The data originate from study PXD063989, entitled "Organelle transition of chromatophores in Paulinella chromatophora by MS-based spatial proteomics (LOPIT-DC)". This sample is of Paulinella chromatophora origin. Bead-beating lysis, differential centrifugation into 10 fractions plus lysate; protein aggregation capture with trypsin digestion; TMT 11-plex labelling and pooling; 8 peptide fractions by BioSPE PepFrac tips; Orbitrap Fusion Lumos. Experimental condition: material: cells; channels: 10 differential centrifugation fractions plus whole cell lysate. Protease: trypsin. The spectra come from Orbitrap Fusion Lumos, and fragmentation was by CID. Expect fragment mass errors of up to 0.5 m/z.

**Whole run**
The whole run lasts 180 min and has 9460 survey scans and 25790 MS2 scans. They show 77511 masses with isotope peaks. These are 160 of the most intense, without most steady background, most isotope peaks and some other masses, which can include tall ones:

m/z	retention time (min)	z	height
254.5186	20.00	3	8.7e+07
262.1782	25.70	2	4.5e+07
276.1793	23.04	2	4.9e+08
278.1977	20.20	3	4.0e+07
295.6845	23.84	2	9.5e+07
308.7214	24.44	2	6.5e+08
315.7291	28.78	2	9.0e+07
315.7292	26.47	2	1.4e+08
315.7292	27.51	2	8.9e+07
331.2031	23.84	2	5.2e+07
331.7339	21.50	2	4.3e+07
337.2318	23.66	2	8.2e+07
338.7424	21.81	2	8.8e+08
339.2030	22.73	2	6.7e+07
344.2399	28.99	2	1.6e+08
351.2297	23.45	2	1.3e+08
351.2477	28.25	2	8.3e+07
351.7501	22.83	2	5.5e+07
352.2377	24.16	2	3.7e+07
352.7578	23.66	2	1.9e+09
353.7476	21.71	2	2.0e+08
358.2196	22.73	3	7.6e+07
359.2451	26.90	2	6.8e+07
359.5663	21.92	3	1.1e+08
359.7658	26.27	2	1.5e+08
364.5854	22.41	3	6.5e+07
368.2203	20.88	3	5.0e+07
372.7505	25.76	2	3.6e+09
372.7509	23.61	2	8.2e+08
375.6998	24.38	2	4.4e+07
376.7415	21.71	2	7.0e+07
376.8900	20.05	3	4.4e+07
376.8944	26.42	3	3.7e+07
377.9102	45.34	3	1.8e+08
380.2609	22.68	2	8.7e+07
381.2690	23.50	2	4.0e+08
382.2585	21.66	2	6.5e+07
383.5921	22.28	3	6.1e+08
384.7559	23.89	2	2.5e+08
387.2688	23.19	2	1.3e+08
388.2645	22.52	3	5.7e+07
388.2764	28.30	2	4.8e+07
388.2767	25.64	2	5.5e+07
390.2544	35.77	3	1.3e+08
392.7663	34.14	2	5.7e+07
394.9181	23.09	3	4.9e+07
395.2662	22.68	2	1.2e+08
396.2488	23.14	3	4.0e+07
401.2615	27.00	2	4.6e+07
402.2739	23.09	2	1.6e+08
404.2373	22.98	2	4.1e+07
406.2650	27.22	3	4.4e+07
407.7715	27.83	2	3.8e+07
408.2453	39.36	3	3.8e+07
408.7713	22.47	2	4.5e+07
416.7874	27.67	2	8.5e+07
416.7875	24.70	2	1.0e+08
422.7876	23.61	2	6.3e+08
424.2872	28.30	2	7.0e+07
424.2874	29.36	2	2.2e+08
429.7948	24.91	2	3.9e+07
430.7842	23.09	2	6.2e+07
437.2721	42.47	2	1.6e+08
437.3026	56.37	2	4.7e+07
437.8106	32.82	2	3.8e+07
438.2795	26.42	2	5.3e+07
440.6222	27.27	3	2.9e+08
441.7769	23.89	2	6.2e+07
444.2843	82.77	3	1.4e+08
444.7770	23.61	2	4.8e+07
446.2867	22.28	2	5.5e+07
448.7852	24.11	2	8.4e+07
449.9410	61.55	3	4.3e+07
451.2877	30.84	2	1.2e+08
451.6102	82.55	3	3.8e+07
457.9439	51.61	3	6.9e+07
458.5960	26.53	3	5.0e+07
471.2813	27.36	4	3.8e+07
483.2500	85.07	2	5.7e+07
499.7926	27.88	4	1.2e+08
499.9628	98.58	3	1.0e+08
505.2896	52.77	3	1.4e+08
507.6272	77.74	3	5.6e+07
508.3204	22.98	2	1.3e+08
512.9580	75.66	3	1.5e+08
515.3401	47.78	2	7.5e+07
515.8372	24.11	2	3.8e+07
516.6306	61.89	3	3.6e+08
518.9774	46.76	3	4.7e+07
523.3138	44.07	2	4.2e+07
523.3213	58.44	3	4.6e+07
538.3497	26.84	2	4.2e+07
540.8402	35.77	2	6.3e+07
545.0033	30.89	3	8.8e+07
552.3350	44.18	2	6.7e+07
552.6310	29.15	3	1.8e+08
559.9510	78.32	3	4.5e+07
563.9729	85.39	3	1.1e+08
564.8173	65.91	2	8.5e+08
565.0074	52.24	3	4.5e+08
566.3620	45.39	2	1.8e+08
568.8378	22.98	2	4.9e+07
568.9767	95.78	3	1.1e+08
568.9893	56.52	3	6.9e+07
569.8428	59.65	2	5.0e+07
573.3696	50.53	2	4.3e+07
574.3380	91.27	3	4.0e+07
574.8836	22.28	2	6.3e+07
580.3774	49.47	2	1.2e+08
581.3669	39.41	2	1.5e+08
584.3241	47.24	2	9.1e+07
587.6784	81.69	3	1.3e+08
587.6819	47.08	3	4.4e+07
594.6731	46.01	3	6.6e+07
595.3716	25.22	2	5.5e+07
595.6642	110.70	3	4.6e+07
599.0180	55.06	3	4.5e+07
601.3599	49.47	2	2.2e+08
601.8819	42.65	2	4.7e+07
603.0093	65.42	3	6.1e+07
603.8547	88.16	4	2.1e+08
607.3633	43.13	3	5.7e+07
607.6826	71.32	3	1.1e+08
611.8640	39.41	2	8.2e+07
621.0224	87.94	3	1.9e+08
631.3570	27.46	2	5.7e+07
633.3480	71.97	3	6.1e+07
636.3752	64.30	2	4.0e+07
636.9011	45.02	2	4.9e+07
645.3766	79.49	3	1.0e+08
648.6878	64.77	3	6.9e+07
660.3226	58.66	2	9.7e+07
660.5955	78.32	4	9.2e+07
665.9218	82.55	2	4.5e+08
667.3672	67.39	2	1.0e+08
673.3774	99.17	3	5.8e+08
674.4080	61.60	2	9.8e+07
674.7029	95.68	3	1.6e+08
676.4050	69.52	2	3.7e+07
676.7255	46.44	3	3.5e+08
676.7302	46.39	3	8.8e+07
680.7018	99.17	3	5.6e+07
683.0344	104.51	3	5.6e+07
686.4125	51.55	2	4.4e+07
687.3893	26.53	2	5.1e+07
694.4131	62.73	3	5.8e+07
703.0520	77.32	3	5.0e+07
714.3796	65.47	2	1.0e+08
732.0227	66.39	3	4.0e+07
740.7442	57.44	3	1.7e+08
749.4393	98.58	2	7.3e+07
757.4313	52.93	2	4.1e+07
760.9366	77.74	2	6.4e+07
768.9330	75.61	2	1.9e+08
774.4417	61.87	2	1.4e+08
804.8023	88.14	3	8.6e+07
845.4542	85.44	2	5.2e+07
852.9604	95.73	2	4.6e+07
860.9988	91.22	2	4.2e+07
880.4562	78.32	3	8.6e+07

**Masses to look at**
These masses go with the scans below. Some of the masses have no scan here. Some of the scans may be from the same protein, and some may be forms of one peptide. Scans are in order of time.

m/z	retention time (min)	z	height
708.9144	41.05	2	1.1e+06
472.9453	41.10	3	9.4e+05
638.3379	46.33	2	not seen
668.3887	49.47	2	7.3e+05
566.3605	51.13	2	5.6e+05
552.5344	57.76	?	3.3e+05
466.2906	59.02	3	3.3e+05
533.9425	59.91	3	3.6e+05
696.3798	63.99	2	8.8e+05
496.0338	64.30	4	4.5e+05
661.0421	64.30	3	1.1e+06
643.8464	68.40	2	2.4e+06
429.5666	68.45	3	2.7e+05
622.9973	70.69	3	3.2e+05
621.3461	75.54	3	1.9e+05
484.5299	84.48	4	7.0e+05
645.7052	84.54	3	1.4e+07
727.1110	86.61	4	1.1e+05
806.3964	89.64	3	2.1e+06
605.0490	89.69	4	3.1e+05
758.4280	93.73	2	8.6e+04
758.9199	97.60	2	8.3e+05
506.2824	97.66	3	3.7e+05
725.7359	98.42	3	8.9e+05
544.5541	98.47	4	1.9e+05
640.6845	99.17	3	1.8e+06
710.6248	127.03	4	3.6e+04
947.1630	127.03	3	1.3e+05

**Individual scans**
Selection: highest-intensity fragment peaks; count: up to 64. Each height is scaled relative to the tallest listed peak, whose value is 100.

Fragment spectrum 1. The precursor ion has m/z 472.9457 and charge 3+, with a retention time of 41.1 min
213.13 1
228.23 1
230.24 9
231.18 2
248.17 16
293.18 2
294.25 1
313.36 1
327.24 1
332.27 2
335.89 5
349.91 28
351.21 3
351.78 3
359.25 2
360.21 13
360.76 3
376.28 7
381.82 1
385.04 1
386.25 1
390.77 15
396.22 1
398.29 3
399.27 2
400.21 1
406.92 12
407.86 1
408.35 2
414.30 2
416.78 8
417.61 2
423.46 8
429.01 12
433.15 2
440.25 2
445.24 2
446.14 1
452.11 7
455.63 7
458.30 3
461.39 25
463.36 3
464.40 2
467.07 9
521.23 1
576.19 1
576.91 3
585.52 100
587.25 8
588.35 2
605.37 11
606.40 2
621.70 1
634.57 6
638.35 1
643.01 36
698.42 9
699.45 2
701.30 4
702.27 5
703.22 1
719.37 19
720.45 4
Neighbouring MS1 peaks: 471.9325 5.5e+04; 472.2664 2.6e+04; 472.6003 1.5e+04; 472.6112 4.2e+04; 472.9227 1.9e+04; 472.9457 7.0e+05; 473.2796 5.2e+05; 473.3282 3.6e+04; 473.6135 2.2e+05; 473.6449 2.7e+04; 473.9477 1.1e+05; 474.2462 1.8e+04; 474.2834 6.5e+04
Fragment assignments: 248.17 -> y2, 605.37 -> y3, 719.37 -> y4, 360.21 -> y4²⁺, 416.78 -> y5²⁺, 698.42 -> b5, 349.91 -> b5²⁺, 406.92 -> b6²⁺, 585.52 -> b7²⁺, 643.01 -> b8²⁺, 467.07 -> p-H2O³⁺, 606.40 -> y3+i, 699.45 -> b5+i, 720.45 -> y4+i
Best candidate: [TMT6plex]-LAGNINK[TMT6plex]DN [95%]
From: TPM domain-containing protein (PCC_0119, B1X3Q2, Paulinella chromatophora)

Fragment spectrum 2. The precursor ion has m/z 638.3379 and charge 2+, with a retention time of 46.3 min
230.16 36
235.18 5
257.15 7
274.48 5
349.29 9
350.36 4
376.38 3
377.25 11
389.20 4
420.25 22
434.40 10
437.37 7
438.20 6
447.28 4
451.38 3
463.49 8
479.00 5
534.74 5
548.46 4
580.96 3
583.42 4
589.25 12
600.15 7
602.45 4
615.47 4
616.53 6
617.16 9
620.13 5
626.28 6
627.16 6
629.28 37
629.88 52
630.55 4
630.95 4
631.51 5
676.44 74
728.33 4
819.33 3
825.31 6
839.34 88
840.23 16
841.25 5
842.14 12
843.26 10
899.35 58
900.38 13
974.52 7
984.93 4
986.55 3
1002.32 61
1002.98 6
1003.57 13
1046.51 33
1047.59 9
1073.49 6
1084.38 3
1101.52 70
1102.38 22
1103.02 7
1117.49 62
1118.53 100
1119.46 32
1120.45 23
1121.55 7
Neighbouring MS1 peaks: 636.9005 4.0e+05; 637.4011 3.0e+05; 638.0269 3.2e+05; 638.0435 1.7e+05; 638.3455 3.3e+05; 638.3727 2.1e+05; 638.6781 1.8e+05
Fragment assignments: 437.37 -> y3, 600.15 -> y4, 728.33 -> y5, 842.14 -> y6, 899.35 -> y7, 377.25 -> b1, 434.40 -> b2, 676.44 -> b4, 839.34 -> b5, 1002.32 -> b6, 1101.52 -> b7, 257.15 -> y2-NH3, 420.25 -> y3-NH3, 825.31 -> y6-NH3, 1084.38 -> b7-NH3, 349.29 -> a1, 974.52 -> a6, 1073.49 -> a7, 629.28 -> p-H2O²⁺, 840.23 -> b5+i, 900.38 -> y7+i, 1102.38 -> b7+i
Best candidate: [TMT6plex]-FGNQYYVR [99%]
From: TPM domain-containing protein (PCC_0119, B1X3Q2, Paulinella chromatophora)

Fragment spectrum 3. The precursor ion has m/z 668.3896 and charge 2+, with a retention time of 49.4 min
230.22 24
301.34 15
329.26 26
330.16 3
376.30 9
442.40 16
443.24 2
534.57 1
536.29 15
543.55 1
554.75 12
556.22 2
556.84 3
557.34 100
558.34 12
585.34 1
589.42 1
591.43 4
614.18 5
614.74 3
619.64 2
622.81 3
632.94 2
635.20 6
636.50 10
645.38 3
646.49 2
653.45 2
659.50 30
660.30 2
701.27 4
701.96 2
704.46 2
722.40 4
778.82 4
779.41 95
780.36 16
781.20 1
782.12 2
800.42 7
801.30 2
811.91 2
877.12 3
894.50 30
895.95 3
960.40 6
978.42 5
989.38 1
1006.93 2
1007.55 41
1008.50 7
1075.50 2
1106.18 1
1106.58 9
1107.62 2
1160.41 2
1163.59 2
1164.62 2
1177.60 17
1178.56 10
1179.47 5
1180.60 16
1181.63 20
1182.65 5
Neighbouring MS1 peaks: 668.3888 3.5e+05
Fragment assignments: 376.30 -> y1, 536.29 -> y2, 722.40 -> y4, 779.41 -> y5, 894.50 -> y6, 1007.55 -> y7, 329.26 -> b1, 442.40 -> b2, 557.34 -> b3, 701.27 -> b5, 800.42 -> b6, 960.40 -> b7, 704.46 -> y4-H2O, 301.34 -> a1, 659.50 -> p-H2O²⁺, 443.24 -> b2+i, 558.34 -> b3+i, 780.36 -> y5+i, 801.30 -> b6+i, 1008.50 -> y7+i
Best candidate: [TMT6plex]-VIDGSVC[Carbamidomethyl]K[TMT6plex] [99%]
From: DNA-directed RNA polymerase subunit beta (rpoB, B1X3N0, Paulinella chromatophora)

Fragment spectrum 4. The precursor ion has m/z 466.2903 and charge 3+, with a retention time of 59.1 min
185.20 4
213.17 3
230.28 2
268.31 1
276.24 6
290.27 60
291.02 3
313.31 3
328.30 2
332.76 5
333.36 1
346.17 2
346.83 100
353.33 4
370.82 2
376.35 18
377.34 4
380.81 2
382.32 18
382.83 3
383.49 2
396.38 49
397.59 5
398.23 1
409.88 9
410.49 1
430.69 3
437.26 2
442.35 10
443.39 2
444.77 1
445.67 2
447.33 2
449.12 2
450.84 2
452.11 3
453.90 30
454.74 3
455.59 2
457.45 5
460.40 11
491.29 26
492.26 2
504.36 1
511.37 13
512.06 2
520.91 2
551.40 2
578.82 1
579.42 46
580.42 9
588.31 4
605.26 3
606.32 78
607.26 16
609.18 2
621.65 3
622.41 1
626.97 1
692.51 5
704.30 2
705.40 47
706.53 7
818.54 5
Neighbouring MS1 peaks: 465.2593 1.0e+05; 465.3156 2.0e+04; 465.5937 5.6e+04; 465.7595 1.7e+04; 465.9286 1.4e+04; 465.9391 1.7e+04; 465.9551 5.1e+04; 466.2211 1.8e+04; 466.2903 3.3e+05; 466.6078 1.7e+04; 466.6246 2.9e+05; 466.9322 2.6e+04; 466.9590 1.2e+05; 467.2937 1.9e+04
Fragment assignments: 376.35 -> y1, 491.29 -> y2, 606.32 -> y3, 705.40 -> y4, 353.33 -> y4²⁺, 818.54 -> y5, 409.88 -> y5²⁺, 442.35 -> b2, 579.42 -> b3, 290.27 -> b3²⁺, 692.51 -> b4, 346.83 -> b4²⁺, 396.38 -> b5²⁺, 453.90 -> b6²⁺, 511.37 -> b7²⁺, 588.31 -> y3-H2O, 551.40 -> a3, 460.40 -> p-H2O³⁺, 377.34 -> y1+i, 443.39 -> b2+i, 492.26 -> y2+i, 580.42 -> b3+i, 607.26 -> y3+i, 706.53 -> y4+i
Best candidate: [TMT6plex]-LVHLVDDK[TMT6plex] [99%]
From: DNA-directed RNA polymerase subunit beta (rpoB, B1X3N0, Paulinella chromatophora)

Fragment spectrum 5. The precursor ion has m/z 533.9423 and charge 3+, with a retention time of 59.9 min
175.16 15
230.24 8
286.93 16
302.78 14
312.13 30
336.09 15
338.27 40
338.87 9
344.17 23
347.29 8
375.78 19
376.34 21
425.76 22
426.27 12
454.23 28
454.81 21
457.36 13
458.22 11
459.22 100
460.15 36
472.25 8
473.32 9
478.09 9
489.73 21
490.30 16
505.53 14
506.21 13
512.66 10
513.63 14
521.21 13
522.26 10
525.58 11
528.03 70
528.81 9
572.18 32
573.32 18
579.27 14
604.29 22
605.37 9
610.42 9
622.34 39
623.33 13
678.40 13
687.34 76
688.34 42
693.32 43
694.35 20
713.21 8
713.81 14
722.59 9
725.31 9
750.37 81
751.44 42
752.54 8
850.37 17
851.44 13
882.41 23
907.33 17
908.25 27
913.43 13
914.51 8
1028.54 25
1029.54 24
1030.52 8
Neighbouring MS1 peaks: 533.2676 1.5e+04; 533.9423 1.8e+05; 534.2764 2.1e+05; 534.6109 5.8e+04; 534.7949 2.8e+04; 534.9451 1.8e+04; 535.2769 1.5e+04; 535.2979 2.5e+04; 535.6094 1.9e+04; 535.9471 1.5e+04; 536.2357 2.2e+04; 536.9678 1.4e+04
Fragment assignments: 175.16 -> y1, 312.13 -> y2, 459.22 -> y3, 230.24 -> y3²⁺, 572.18 -> y4, 687.34 -> y5, 344.17 -> y5²⁺, 850.37 -> y6, 425.76 -> y6²⁺, 907.33 -> y7, 454.23 -> y7²⁺, 489.73 -> y8²⁺, 521.21 -> b3, 622.34 -> b4, 693.32 -> b5, 347.29 -> b5²⁺, 750.37 -> b6, 375.78 -> b6²⁺, 913.43 -> b7, 457.36 -> b7²⁺, 1028.54 -> b8, 713.81 -> b11²⁺, 604.29 -> y11²⁺ or b4-H2O, 528.03 -> p-H2O³⁺, 460.15 -> y3+i, 623.33 -> b4+i, 688.34 -> y5+i, 694.35 -> b5+i, 751.44 -> b6+i, 914.51 -> b7+i
Best candidate: [TMT6plex]-YAGTAGYDIFHR [99%]
From: phosphopyruvate hydratase (eno, B1X4D4, Paulinella chromatophora)

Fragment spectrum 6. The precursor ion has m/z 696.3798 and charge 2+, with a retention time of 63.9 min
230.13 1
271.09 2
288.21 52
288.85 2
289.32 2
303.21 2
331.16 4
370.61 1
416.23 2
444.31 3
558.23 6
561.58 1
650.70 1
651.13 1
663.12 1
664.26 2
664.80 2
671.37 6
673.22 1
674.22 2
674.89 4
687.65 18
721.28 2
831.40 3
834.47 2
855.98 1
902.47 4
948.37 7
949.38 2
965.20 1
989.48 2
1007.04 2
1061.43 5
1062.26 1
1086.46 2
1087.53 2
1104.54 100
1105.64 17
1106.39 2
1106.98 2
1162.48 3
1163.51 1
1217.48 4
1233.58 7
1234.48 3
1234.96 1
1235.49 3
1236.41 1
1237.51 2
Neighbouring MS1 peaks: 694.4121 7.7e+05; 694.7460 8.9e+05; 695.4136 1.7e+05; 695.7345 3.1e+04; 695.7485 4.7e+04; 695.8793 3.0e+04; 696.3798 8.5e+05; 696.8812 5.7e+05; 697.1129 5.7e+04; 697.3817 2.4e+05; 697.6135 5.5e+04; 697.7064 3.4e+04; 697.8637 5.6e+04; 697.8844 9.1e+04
Fragment assignments: 288.21 -> y2, 721.28 -> y6, 948.37 -> y8, 1061.43 -> y9, 331.16 -> b1, 444.31 -> b2, 558.23 -> b3, 671.37 -> b4, 831.40 -> b5, 902.47 -> b6, 989.48 -> b7, 1104.54 -> b8, 1217.48 -> b9, 271.09 -> y2-NH3, 1086.46 -> b8-H2O, 303.21 -> a1, 416.23 -> a2, 687.65 -> p-H2O²⁺, 949.38 -> y8+i, 1062.26 -> y9+i, 1105.64 -> b8+i
Best candidate: [TMT6plex]-TINIC[Carbamidomethyl]ASDLR [99%]
From: Rod shape determining protein (PCC_0455, B1X4M5, Paulinella chromatophora)

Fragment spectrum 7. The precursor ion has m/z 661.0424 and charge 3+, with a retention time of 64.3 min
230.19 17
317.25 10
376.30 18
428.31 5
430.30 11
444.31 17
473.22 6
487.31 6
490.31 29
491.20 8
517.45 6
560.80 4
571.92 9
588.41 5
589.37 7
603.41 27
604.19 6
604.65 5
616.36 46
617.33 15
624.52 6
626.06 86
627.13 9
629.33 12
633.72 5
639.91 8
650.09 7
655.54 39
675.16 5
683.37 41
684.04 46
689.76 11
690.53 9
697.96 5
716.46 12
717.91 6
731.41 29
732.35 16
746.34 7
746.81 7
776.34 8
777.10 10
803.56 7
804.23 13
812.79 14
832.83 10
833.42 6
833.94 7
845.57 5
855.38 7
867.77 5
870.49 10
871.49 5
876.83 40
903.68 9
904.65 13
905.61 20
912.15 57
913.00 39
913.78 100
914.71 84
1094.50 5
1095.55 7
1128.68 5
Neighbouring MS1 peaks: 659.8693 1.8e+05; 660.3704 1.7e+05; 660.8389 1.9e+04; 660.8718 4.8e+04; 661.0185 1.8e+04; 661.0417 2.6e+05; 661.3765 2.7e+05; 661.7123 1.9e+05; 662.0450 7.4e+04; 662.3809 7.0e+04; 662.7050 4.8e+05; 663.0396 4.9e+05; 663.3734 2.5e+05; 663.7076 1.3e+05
Fragment assignments: 376.30 -> y1, 490.31 -> y2, 603.41 -> y3, 716.46 -> y4, 1094.50 -> y7, 626.06 -> y8²⁺, 683.37 -> y9²⁺, 776.34 -> y11²⁺, 832.83 -> y12²⁺, 317.25 -> b1, 430.30 -> b2, 487.31 -> b3, 616.36 -> b4, 731.41 -> b5, 444.31 -> b6²⁺, 689.76 -> b10²⁺, 746.34 -> b11²⁺, 803.56 -> b12²⁺, 473.22 -> y2-NH3, 870.49 -> b6-NH3, 491.20 -> y2+i, 617.33 -> b4+i, 732.35 -> b5+i, 871.49 -> b6-NH3+i
Best candidate: [TMT6plex]-SLGEDRYSQLINK[TMT6plex] [99%]
From: Small ribosomal subunit protein uS15c (rps15, B1X416, Paulinella chromatophora)

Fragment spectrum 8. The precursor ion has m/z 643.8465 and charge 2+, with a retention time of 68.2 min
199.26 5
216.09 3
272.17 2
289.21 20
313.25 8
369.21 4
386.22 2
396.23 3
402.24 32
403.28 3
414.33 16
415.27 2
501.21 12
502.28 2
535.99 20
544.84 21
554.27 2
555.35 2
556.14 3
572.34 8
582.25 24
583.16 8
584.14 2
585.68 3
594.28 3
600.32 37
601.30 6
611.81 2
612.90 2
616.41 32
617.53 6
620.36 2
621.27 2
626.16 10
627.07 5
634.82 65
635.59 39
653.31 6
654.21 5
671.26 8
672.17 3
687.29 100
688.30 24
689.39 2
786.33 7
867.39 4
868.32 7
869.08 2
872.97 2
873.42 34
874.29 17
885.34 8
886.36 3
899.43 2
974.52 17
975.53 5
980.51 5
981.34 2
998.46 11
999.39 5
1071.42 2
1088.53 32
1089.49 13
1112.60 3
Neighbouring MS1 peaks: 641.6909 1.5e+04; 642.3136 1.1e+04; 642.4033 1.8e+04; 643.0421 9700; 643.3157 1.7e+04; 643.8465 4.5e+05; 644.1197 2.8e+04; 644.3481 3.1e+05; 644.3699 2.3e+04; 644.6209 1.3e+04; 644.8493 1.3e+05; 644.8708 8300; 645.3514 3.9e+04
Fragment assignments: 289.21 -> y2, 402.24 -> y3, 501.21 -> y4, 616.41 -> y5, 687.29 -> y6, 873.42 -> y7, 974.52 -> y8, 1088.53 -> y9, 544.84 -> y9²⁺, 594.28 -> y10²⁺, 199.26 -> b2, 313.25 -> b3, 414.33 -> b4, 600.32 -> b5, 671.26 -> b6, 786.33 -> b7, 885.34 -> b8, 998.46 -> b9, 1112.60 -> b10, 1071.42 -> y9-NH3, 535.99 -> y9-H2O²⁺, 396.23 -> b4-H2O, 582.25 -> b5-H2O, 653.31 -> b6-H2O, 867.39 -> b8-H2O, 868.32 -> b8-NH3, 980.51 -> b9-H2O, 386.22 -> a4, 572.34 -> a5, 634.82 -> p-H2O²⁺, 403.28 -> y3+i, 415.27 -> b4+i, 502.28 -> y4+i, 601.30 -> b5+i, 617.53 -> y5+i, 672.17 -> b6+i, 688.30 -> y6+i, 874.29 -> y7+i, 886.36 -> b8+i, 975.53 -> y8+i, 981.34 -> b9-H2O+i, 999.39 -> b9+i, 1089.49 -> y9+i
Best candidate: VVNTWADVLNR [99%]
From: Photosystem II protein D1 (psbA, A1XYT5, Paulinella chromatophora)

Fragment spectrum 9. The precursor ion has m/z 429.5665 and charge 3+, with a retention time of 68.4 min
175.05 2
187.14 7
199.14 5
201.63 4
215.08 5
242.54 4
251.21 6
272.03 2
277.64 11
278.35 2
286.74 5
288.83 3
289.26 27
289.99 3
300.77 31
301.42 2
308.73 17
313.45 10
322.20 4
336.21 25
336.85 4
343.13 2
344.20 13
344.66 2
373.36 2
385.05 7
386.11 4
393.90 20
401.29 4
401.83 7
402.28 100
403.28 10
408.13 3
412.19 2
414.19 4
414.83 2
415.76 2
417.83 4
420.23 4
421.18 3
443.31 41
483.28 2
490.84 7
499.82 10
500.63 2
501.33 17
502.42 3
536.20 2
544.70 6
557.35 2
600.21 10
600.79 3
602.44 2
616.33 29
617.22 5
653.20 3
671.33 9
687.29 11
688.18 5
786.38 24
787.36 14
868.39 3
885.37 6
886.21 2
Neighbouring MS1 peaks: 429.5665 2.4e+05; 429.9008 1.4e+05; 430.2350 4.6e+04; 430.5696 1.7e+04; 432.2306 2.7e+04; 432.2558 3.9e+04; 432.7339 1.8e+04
The same neutral mass as scan 8, in a different charge state and at about the same time. Shared peaks include that scan's b6, b7, b8, y2, y3, y4, y5 and y6.
Fragment assignments: 175.05 -> y1, 289.26 -> y2, 402.28 -> y3, 501.33 -> y4, 616.33 -> y5, 308.73 -> y5²⁺, 687.29 -> y6, 344.20 -> y6²⁺, 199.14 -> b2, 414.19 -> b4, 600.21 -> b5, 300.77 -> b5²⁺, 671.33 -> b6, 336.21 -> b6²⁺, 786.38 -> b7, 393.90 -> b7²⁺, 885.37 -> b8, 443.31 -> b8²⁺, 499.82 -> b9²⁺, 403.28 -> y3+i, 502.42 -> y4+i, 617.22 -> y5+i, 688.18 -> y6+i, 787.36 -> b7+i, 886.21 -> b8+i
Best candidate: VVNTWADVLNR [99%]
From: Photosystem II protein D1 (psbA, A1XYT5, Paulinella chromatophora)

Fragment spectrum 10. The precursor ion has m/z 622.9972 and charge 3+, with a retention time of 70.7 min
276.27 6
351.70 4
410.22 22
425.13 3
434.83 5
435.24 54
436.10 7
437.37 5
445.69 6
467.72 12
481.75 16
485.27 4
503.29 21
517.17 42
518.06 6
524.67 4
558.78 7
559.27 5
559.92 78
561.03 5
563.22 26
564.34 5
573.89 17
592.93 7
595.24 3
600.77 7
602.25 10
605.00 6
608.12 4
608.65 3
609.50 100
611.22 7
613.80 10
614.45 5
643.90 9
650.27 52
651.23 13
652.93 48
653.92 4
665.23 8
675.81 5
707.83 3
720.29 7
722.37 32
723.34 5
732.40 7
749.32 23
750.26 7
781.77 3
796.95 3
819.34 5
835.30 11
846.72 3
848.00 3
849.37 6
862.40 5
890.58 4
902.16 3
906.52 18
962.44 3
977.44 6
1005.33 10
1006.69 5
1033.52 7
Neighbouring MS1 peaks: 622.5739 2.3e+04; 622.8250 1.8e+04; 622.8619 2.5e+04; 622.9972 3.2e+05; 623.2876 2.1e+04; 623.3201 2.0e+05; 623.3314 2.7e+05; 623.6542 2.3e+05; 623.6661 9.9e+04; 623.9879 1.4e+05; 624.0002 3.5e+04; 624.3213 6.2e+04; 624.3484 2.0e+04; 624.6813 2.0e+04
Fragment assignments: 435.24 -> y3, 563.22 -> y4, 650.27 -> y5, 749.32 -> y6, 862.40 -> y7, 977.44 -> y8, 524.67 -> y9²⁺, 720.29 -> b5, 819.34 -> b6, 410.22 -> b6²⁺, 445.69 -> b7²⁺, 1005.33 -> b8, 503.29 -> b8²⁺, 559.92 -> b9²⁺, 609.50 -> b10²⁺, 652.93 -> b11²⁺, 643.90 -> b11-H2O²⁺, 436.10 -> y3+i, 564.34 -> y4+i, 651.23 -> y5+i, 750.26 -> y6+i
Best candidate: [TMT6plex]-STSTNVADLVSQPYR [99%]
From: FeS assembly protein SufB (sufB, B1X557, Paulinella chromatophora)

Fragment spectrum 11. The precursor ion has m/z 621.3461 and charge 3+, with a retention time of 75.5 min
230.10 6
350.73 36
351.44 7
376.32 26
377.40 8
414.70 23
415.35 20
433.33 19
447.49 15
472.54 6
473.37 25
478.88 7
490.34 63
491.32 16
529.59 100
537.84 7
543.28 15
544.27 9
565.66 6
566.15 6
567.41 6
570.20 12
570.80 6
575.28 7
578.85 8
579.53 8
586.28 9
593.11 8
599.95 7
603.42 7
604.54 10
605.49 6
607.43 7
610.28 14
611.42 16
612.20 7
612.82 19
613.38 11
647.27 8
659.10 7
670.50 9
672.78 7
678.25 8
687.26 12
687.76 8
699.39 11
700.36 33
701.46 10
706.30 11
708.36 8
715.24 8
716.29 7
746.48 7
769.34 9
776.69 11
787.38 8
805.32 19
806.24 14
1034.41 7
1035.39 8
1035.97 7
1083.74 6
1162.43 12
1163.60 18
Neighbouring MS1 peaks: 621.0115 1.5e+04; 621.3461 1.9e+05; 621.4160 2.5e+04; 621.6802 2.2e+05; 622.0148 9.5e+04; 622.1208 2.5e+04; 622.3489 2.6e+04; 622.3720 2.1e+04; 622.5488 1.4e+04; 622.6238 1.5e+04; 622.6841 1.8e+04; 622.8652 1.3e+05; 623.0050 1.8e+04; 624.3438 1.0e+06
Fragment assignments: 376.32 -> y1, 433.33 -> y2, 490.34 -> y3, 603.42 -> y4, 700.36 -> y5, 350.73 -> y5²⁺, 414.70 -> y6²⁺, 478.88 -> y7²⁺, 529.59 -> y8²⁺, 578.85 -> y9²⁺, 593.11 -> b6, 706.30 -> b7, 805.32 -> b8, 1034.41 -> b10, 1162.43 -> b11, 687.26 -> b13²⁺, 715.24 -> b14²⁺, 586.28 -> y4-NH3, 575.28 -> b6-H2O, 787.38 -> b8-H2O, 377.40 -> y1+i, 491.32 -> y3+i, 701.46 -> y5+i
Best candidate: STGPYSLVTQQPLGGK[TMT6plex] [99%]
From: DNA-directed RNA polymerase subunit beta (rpoB, B1X3N0, Paulinella chromatophora)

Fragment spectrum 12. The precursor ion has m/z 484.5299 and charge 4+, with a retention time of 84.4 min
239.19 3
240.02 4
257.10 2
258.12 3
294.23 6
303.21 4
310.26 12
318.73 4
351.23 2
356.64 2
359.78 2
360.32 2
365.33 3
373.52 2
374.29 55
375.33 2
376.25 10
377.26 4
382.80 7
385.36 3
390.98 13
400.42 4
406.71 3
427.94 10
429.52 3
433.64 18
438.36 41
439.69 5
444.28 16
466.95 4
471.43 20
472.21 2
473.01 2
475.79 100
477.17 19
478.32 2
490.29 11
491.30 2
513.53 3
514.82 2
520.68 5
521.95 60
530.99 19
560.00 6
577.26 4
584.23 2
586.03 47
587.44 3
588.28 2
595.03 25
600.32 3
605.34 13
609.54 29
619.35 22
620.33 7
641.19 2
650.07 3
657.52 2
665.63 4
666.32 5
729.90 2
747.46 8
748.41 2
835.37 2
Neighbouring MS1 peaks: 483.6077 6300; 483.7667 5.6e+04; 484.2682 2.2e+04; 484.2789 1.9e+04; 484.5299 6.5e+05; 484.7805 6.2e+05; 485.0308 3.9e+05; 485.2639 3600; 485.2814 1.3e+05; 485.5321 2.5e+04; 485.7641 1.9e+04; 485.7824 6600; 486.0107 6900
Fragment assignments: 376.25 -> y1, 477.17 -> y2, 239.19 -> y2²⁺, 530.99 -> y7²⁺, 595.03 -> y8²⁺, 490.29 -> b2, 619.35 -> b3, 310.26 -> b3²⁺, 747.46 -> b4, 374.29 -> b4²⁺, 438.36 -> b5²⁺, 521.95 -> y7-H2O²⁺, 586.03 -> y8-H2O²⁺, 478.32 -> y2+i, 491.30 -> b2+i, 620.33 -> b3+i, 748.41 -> b4+i
Best candidate: [TMT6plex]-FLEQQNQVLETK[TMT6plex] [98%]

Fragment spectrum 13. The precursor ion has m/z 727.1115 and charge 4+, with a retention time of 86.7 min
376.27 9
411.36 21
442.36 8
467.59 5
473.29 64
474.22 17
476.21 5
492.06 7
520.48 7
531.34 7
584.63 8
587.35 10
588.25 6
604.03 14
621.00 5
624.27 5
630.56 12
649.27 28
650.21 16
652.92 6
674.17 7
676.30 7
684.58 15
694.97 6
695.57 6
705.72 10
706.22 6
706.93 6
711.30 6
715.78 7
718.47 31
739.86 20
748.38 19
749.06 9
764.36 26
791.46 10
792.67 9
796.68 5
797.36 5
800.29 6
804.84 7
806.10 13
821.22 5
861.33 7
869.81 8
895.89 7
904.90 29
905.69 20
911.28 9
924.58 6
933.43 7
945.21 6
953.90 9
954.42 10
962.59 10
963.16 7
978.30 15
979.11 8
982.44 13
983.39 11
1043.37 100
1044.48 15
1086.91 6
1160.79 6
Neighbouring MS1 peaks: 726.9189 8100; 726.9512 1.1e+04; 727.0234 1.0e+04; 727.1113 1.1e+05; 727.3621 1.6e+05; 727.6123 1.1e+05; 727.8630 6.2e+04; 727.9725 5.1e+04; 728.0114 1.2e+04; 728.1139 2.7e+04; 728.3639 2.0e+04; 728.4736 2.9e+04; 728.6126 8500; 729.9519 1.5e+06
Fragment assignments: 376.27 -> y1, 473.29 -> y2, 587.35 -> y3, 411.36 -> y5²⁺, 684.58 -> y9²⁺, 748.38 -> y10²⁺, 804.84 -> y11²⁺, 962.59 -> y14²⁺, 764.36 -> b5, 911.28 -> b6, 982.44 -> b7, 705.72 -> b11²⁺, 904.90 -> b14²⁺, 978.30 -> b15²⁺, 1043.37 -> b16²⁺, 933.43 -> y6-NH3, 895.89 -> b14-H2O²⁺, 954.42 -> a7, 649.27 -> b4 or b10²⁺, 474.22 -> y2+i, 983.39 -> b7+i
Best candidate: [TMT6plex]-ANYADFAGEELQNRFESM[Oxidation]NPK[TMT6plex] [99%]
From: DUF3007 domain-containing protein (PCC_0008, B1X3F1, Paulinella chromatophora)

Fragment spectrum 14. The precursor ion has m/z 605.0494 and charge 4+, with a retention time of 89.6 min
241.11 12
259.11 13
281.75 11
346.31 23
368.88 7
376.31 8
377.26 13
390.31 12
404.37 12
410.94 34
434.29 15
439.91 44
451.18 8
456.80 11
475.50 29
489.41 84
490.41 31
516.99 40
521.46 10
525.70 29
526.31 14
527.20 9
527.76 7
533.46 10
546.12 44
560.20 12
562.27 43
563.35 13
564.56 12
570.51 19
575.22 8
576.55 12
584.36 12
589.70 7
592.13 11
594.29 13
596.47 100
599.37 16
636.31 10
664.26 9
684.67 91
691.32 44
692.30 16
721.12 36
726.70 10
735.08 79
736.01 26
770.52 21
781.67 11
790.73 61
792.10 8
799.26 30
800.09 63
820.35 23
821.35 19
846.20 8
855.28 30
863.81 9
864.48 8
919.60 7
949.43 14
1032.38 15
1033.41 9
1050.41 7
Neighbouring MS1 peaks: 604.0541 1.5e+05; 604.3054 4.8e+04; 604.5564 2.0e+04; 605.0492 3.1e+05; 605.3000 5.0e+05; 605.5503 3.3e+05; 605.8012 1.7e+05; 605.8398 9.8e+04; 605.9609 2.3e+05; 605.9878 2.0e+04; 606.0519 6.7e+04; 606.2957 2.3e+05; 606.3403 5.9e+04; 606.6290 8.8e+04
Fragment assignments: 599.37 -> y5, 368.88 -> y6²⁺, 404.37 -> y7²⁺, 439.91 -> y8²⁺, 489.41 -> y9²⁺, 546.12 -> y10²⁺, 684.67 -> y12²⁺, 456.80 -> y12³⁺, 735.08 -> y13²⁺, 799.26 -> y14²⁺, 863.81 -> y15²⁺, 576.55 -> y15³⁺, 377.26 -> b1, 434.29 -> b2, 562.27 -> b3, 691.32 -> b4, 820.35 -> b5, 949.43 -> b6, 1050.41 -> b7, 664.26 -> b9²⁺, 721.12 -> b10²⁺, 770.52 -> b11²⁺, 919.60 -> y16-H2O²⁺, 563.35 -> b3+i, 692.30 -> b4+i
Best candidate: [TMT6plex]-FGQEEETYNIVAAHGYFGR [99%]
From: Photosystem II protein D1 (psbA, A1XYT5, Paulinella chromatophora)

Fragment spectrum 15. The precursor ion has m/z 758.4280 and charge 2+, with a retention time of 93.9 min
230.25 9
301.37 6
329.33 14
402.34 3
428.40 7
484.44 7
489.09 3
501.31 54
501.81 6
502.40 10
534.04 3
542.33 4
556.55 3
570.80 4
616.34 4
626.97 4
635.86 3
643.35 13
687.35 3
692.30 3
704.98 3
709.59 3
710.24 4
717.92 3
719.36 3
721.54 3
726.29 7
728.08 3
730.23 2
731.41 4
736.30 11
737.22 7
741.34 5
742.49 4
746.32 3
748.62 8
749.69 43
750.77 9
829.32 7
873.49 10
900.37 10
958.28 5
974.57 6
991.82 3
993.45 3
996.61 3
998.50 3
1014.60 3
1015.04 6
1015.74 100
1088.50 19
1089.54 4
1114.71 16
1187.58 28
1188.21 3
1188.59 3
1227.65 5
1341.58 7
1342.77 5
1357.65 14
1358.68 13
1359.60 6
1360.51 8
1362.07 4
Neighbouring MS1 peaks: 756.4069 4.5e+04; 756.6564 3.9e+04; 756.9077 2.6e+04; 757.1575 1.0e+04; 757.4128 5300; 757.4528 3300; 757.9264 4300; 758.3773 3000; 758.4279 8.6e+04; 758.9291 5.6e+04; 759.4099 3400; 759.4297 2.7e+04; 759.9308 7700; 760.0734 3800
Relative to scan 8, this peptide measures about 229.16 Da heavier. Shared peaks include that scan's y3, y4, y5, y6, y7, y8 and y9. Shifted by that mass: scan 8's b2 to 428.40, b3 to 542.33, b4 to 643.35, b5 to 829.32, b6 to 900.37.
Fragment assignments: 402.34 -> y3, 501.31 -> y4, 616.34 -> y5, 687.35 -> y6, 873.49 -> y7, 974.57 -> y8, 1088.50 -> y9, 1187.58 -> y10, 329.33 -> b1, 428.40 -> b2, 542.33 -> b3, 643.35 -> b4, 829.32 -> b5, 900.37 -> b6, 1015.74 -> b7, 1114.71 -> b8, 1227.65 -> b9, 1341.58 -> b10, 998.50 -> b7-NH3, 301.37 -> a1, 749.69 -> p-H2O²⁺, 1089.54 -> y9+i, 1342.77 -> b10+i
Best candidate: [TMT6plex]-VVNTWADVLNR [99%]
From: Photosystem II protein D1 (psbA, A1XYT5, Paulinella chromatophora)

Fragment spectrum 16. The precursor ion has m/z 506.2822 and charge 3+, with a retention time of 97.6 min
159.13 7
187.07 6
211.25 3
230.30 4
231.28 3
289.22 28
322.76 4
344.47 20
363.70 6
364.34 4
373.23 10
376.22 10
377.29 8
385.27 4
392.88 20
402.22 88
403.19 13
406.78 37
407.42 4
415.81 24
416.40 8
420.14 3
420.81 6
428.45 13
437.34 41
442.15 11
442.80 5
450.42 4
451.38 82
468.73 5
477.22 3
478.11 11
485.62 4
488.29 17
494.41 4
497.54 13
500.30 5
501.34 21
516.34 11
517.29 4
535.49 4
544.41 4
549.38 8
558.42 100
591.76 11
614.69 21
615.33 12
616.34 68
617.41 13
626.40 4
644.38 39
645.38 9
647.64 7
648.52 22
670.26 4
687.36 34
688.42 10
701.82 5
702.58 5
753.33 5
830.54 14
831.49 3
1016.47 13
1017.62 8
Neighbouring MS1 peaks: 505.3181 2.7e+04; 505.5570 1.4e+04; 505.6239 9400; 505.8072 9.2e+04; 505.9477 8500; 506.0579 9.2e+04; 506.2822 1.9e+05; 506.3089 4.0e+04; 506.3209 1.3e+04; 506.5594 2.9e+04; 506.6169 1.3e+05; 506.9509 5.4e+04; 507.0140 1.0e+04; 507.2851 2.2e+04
Compared with scan 15, the neutral mass is about 0.98 Da heavier. Recurring here: scan 15's y3, y4, y5 and y6.
Fragment assignments: 289.22 -> y2, 402.22 -> y3, 501.34 -> y4, 616.34 -> y5, 687.36 -> y6, 344.47 -> y6²⁺, 437.34 -> y7²⁺, 644.38 -> b4, 830.54 -> b5, 415.81 -> b5²⁺, 451.38 -> b6²⁺, 1016.47 -> b7, 558.42 -> b8²⁺, 614.69 -> b9²⁺, 385.27 -> y3-NH3, 626.40 -> b4-H2O, 406.78 -> b5-H2O²⁺, 442.15 -> b6-H2O²⁺, 549.38 -> b8-H2O²⁺, 428.45 -> b2 or y7-H2O²⁺, 159.13 -> imm. W, 403.19 -> y3+i, 617.41 -> y5+i, 645.38 -> b4+i, 688.42 -> y6+i, 831.49 -> b5+i, 1017.62 -> b7+i
Best candidate: [TMT6plex]-VVN[Deamidated]TWADVLNR [95%]
From: Photosystem II protein D1 (psbA, A1XYT5, Paulinella chromatophora)

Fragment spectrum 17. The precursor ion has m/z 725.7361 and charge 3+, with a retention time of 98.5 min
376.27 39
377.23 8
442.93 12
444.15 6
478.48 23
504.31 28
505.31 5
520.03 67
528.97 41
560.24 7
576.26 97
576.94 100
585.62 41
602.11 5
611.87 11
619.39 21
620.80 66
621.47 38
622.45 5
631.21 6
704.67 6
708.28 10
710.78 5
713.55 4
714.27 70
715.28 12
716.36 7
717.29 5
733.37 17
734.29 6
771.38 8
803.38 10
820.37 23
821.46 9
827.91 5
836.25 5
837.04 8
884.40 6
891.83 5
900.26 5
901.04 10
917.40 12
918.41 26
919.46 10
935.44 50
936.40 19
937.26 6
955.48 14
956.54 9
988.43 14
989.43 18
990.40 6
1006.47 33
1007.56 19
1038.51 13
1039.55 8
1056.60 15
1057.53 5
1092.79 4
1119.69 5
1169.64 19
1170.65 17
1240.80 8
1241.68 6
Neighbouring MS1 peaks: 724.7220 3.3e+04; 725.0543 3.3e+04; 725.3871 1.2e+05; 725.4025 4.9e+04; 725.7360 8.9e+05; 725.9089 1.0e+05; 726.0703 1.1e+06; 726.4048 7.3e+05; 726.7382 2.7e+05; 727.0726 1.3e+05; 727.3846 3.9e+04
Fragment assignments: 376.27 -> y1, 504.31 -> y2, 619.39 -> y3, 733.37 -> y4, 820.37 -> y5, 935.44 -> y6, 1006.47 -> y7, 1119.69 -> y8, 560.24 -> y8²⁺, 771.38 -> b5, 884.40 -> b6, 442.93 -> b6²⁺, 955.48 -> b7, 478.48 -> b7²⁺, 1056.60 -> b8, 528.97 -> b8²⁺, 1169.64 -> b9, 585.62 -> b9²⁺, 1240.80 -> b10, 620.80 -> b10²⁺, 803.38 -> y5-NH3, 918.41 -> y6-NH3, 988.43 -> y7-H2O, 989.43 -> y7-NH3, 520.03 -> b8-H2O²⁺, 576.26 -> b9-H2O²⁺, 611.87 -> b10-H2O²⁺, 917.40 -> y6-H2O or y15²⁺, 377.23 -> y1+i, 505.31 -> y2+i, 734.29 -> y4+i, 821.46 -> y5+i, 919.46 -> y6-NH3+i, 936.40 -> y6+i, 956.54 -> b7+i, 990.40 -> y7-NH3+i, 1007.56 -> y7+i, 1057.53 -> b8+i, 1170.65 -> b9+i, 1241.68 -> b10+i
Best candidate: [TMT6plex]-LTPTELATLADSNDQK[TMT6plex] [99%]
From: Glutamate--cysteine ligase (PCC_0611, B1X520, Paulinella chromatophora)

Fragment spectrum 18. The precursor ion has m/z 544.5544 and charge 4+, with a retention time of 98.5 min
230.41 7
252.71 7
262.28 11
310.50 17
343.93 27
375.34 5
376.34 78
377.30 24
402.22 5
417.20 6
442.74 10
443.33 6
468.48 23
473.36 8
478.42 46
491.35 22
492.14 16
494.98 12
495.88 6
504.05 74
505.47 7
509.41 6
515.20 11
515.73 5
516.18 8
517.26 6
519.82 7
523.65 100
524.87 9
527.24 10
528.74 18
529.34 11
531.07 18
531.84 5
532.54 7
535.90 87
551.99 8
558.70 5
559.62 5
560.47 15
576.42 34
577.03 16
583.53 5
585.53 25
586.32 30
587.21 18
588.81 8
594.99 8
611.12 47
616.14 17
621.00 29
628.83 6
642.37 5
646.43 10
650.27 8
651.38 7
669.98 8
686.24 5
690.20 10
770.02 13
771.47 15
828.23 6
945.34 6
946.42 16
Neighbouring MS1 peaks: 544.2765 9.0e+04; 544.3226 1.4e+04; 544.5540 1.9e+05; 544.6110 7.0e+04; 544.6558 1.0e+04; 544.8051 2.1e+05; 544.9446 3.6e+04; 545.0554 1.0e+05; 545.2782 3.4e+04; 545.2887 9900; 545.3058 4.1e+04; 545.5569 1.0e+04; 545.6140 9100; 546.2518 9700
The same neutral mass as scan 17, at another charge and at about the same time. Recurring here: that scan's b5, b7²⁺, b8²⁺, b9²⁺, b10²⁺, y1 and y8²⁺.
Fragment assignments: 376.34 -> y1, 252.71 -> y2²⁺, 310.50 -> y3²⁺, 468.48 -> y6²⁺, 560.47 -> y8²⁺, 611.12 -> y9²⁺, 646.43 -> y10²⁺, 642.37 -> b4, 771.47 -> b5, 478.42 -> b7²⁺, 528.74 -> b8²⁺, 585.53 -> b9²⁺, 621.00 -> b10²⁺, 576.42 -> b9-H2O²⁺, 770.02 -> b13-H2O²⁺, 504.05 -> y7²⁺ or y2, 377.30 -> y1+i
Best candidate: [TMT6plex]-LTPTELATLADSNDQK[TMT6plex] [99%]
From: Glutamate--cysteine ligase (PCC_0611, B1X520, Paulinella chromatophora)

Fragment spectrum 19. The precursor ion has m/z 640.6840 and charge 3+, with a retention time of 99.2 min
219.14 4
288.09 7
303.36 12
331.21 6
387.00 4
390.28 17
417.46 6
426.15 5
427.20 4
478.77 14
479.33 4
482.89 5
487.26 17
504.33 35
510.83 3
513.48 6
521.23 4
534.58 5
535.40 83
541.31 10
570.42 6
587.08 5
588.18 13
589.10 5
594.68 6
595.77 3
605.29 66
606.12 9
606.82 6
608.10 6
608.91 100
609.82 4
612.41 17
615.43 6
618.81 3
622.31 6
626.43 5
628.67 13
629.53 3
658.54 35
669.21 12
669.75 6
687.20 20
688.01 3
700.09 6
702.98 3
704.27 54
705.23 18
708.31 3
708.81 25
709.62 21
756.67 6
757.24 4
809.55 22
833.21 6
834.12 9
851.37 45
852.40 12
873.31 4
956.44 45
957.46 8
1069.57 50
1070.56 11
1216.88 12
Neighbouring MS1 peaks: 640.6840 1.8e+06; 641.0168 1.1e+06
Fragment assignments: 390.28 -> y3, 504.33 -> y4, 605.29 -> y5, 704.27 -> y6, 851.37 -> y7, 426.15 -> y7²⁺, 482.89 -> y8²⁺, 626.43 -> y11²⁺, 570.42 -> b3, 669.21 -> b4, 956.44 -> b7, 478.77 -> b7²⁺, 1069.57 -> b8, 535.40 -> b8²⁺, 1216.88 -> b9, 608.91 -> b9²⁺, 658.54 -> b10²⁺, 708.81 -> b11²⁺, 809.55 -> b13²⁺, 487.26 -> y4-NH3, 588.18 -> y5-NH3, 687.20 -> y6-NH3, 303.36 -> y5²⁺ or y2, 589.10 -> y5-NH3+i, 606.12 -> y5+i, 688.01 -> y6-NH3+i, 705.23 -> y6+i, 852.40 -> y7+i, 957.46 -> b7+i, 1070.56 -> b8+i
Best candidate: [TMT6plex]-VQLVGDDLFVTNSQR [99%]
From: phosphopyruvate hydratase (eno, B1X4D4, Paulinella chromatophora)

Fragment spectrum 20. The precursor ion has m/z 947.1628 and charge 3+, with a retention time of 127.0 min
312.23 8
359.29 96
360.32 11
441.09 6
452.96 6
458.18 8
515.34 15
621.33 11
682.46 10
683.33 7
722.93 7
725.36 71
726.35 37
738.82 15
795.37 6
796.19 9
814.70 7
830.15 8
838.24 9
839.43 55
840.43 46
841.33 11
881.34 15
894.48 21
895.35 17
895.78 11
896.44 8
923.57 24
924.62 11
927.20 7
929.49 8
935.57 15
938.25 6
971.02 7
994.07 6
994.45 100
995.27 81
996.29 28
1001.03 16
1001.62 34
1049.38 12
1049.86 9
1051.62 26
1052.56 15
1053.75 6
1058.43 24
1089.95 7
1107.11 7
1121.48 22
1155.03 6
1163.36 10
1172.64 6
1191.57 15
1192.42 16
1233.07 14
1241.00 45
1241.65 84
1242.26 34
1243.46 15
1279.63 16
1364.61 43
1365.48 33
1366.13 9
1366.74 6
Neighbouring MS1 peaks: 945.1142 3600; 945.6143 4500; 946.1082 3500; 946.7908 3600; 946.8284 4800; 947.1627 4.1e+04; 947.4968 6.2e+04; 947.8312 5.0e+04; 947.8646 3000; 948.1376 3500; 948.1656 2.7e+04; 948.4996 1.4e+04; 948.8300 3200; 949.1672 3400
Fragment assignments: 458.18 -> y4, 515.34 -> y5, 725.36 -> y7, 839.43 -> y8, 1051.62 -> y10, 1279.63 -> y12, 738.82 -> y14²⁺, 923.57 -> y18²⁺, 621.33 -> b3, 881.34 -> b5, 994.45 -> b6, 1364.61 -> b10, 838.24 -> b13²⁺, 1001.03 -> b16²⁺, 1058.43 -> b17²⁺, 1163.36 -> b19²⁺, 1191.57 -> b20²⁺, 971.02 -> y19-H2O²⁺, 359.29 -> b1 or y3, 935.57 -> b15-H2O²⁺ or y9-NH3, 1241.00 -> y23²⁺ or b21²⁺, 726.35 -> y7+i, 1052.56 -> y10+i, 1365.48 -> b10+i
Best candidate: [TMT6plex]-EDM[Oxidation]PYLPDGTPVDIVLNPLGVPSR [90%]
From: DNA-directed RNA polymerase subunit beta (rpoB, B1X3N0, Paulinella chromatophora)

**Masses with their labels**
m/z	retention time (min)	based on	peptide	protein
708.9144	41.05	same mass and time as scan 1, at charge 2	[TMT6plex]-LAGNINK[TMT6plex]DN	TPM domain-containing protein (B1X3Q2)
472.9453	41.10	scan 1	[TMT6plex]-LAGNINK[TMT6plex]DN	TPM domain-containing protein (B1X3Q2)
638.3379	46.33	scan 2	[TMT6plex]-FGNQYYVR	TPM domain-containing protein (B1X3Q2)
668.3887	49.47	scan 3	[TMT6plex]-VIDGSVC[Carbamidomethyl]K[TMT6plex]	rpoB
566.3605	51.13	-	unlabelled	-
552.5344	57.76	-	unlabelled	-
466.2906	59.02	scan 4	[TMT6plex]-LVHLVDDK[TMT6plex]	rpoB
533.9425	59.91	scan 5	[TMT6plex]-YAGTAGYDIFHR	eno
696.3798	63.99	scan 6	[TMT6plex]-TINIC[Carbamidomethyl]ASDLR	Rod shape determining protein (B1X4M5)
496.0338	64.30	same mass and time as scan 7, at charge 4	[TMT6plex]-SLGEDRYSQLINK[TMT6plex]	rps15
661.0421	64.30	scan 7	[TMT6plex]-SLGEDRYSQLINK[TMT6plex]	rps15
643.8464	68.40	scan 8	VVNTWADVLNR	psbA
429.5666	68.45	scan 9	VVNTWADVLNR	psbA
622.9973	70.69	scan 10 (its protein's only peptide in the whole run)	[TMT6plex]-STSTNVADLVSQPYR	sufB (rests on one peptide)
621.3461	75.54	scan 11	STGPYSLVTQQPLGGK[TMT6plex]	rpoB
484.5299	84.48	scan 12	[TMT6plex]-FLEQQNQVLETK[TMT6plex]	-
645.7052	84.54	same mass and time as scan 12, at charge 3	[TMT6plex]-FLEQQNQVLETK[TMT6plex]	-
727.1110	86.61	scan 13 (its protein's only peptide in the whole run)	[TMT6plex]-ANYADFAGEELQNRFESM[Oxidation]NPK[TMT6plex]	DUF3007 domain-containing protein (B1X3F1) (rests on one peptide)
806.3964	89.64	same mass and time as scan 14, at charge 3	[TMT6plex]-FGQEEETYNIVAAHGYFGR	psbA
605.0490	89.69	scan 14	[TMT6plex]-FGQEEETYNIVAAHGYFGR	psbA
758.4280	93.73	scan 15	[TMT6plex]-VVNTWADVLNR	psbA
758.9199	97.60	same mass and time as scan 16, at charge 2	[TMT6plex]-VVN[Deamidated]TWADVLNR	psbA
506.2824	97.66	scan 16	[TMT6plex]-VVN[Deamidated]TWADVLNR	psbA
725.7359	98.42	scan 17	[TMT6plex]-LTPTELATLADSNDQK[TMT6plex]	Glutamate--cysteine ligase (B1X520)
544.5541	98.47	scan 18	[TMT6plex]-LTPTELATLADSNDQK[TMT6plex]	Glutamate--cysteine ligase (B1X520)
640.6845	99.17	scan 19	[TMT6plex]-VQLVGDDLFVTNSQR	eno
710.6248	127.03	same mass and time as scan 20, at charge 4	[TMT6plex]-EDM[Oxidation]PYLPDGTPVDIVLNPLGVPSR	rpoB
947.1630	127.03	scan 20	[TMT6plex]-EDM[Oxidation]PYLPDGTPVDIVLNPLGVPSR	rpoB

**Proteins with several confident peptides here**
- Scans 1 and 2: 2 peptides of TPM domain-containing protein (PCC_0119, B1X3Q2, Paulinella chromatophora). These scans cover residues 144-151 and 274-282 of its 282 residues.
- Scans 3, 4, 11 and 20: 4 peptides of DNA-directed RNA polymerase subunit beta (rpoB, B1X3N0, Paulinella chromatophora). These scans cover residues 458-465, 842-865, 955-962 and 967-982 of its 1102 residues.
- Scans 5 and 19: 2 peptides of phosphopyruvate hydratase (eno, B1X4D4, Paulinella chromatophora). These scans cover residues 309-323 and 419-430 of its 431 residues.
- Scans 8, 9, 14, 15 and 16: 2 peptides of Photosystem II protein D1 (psbA, A1XYT5, Paulinella chromatophora). These scans cover residues 239-257 and 313-323 of its 359 residues.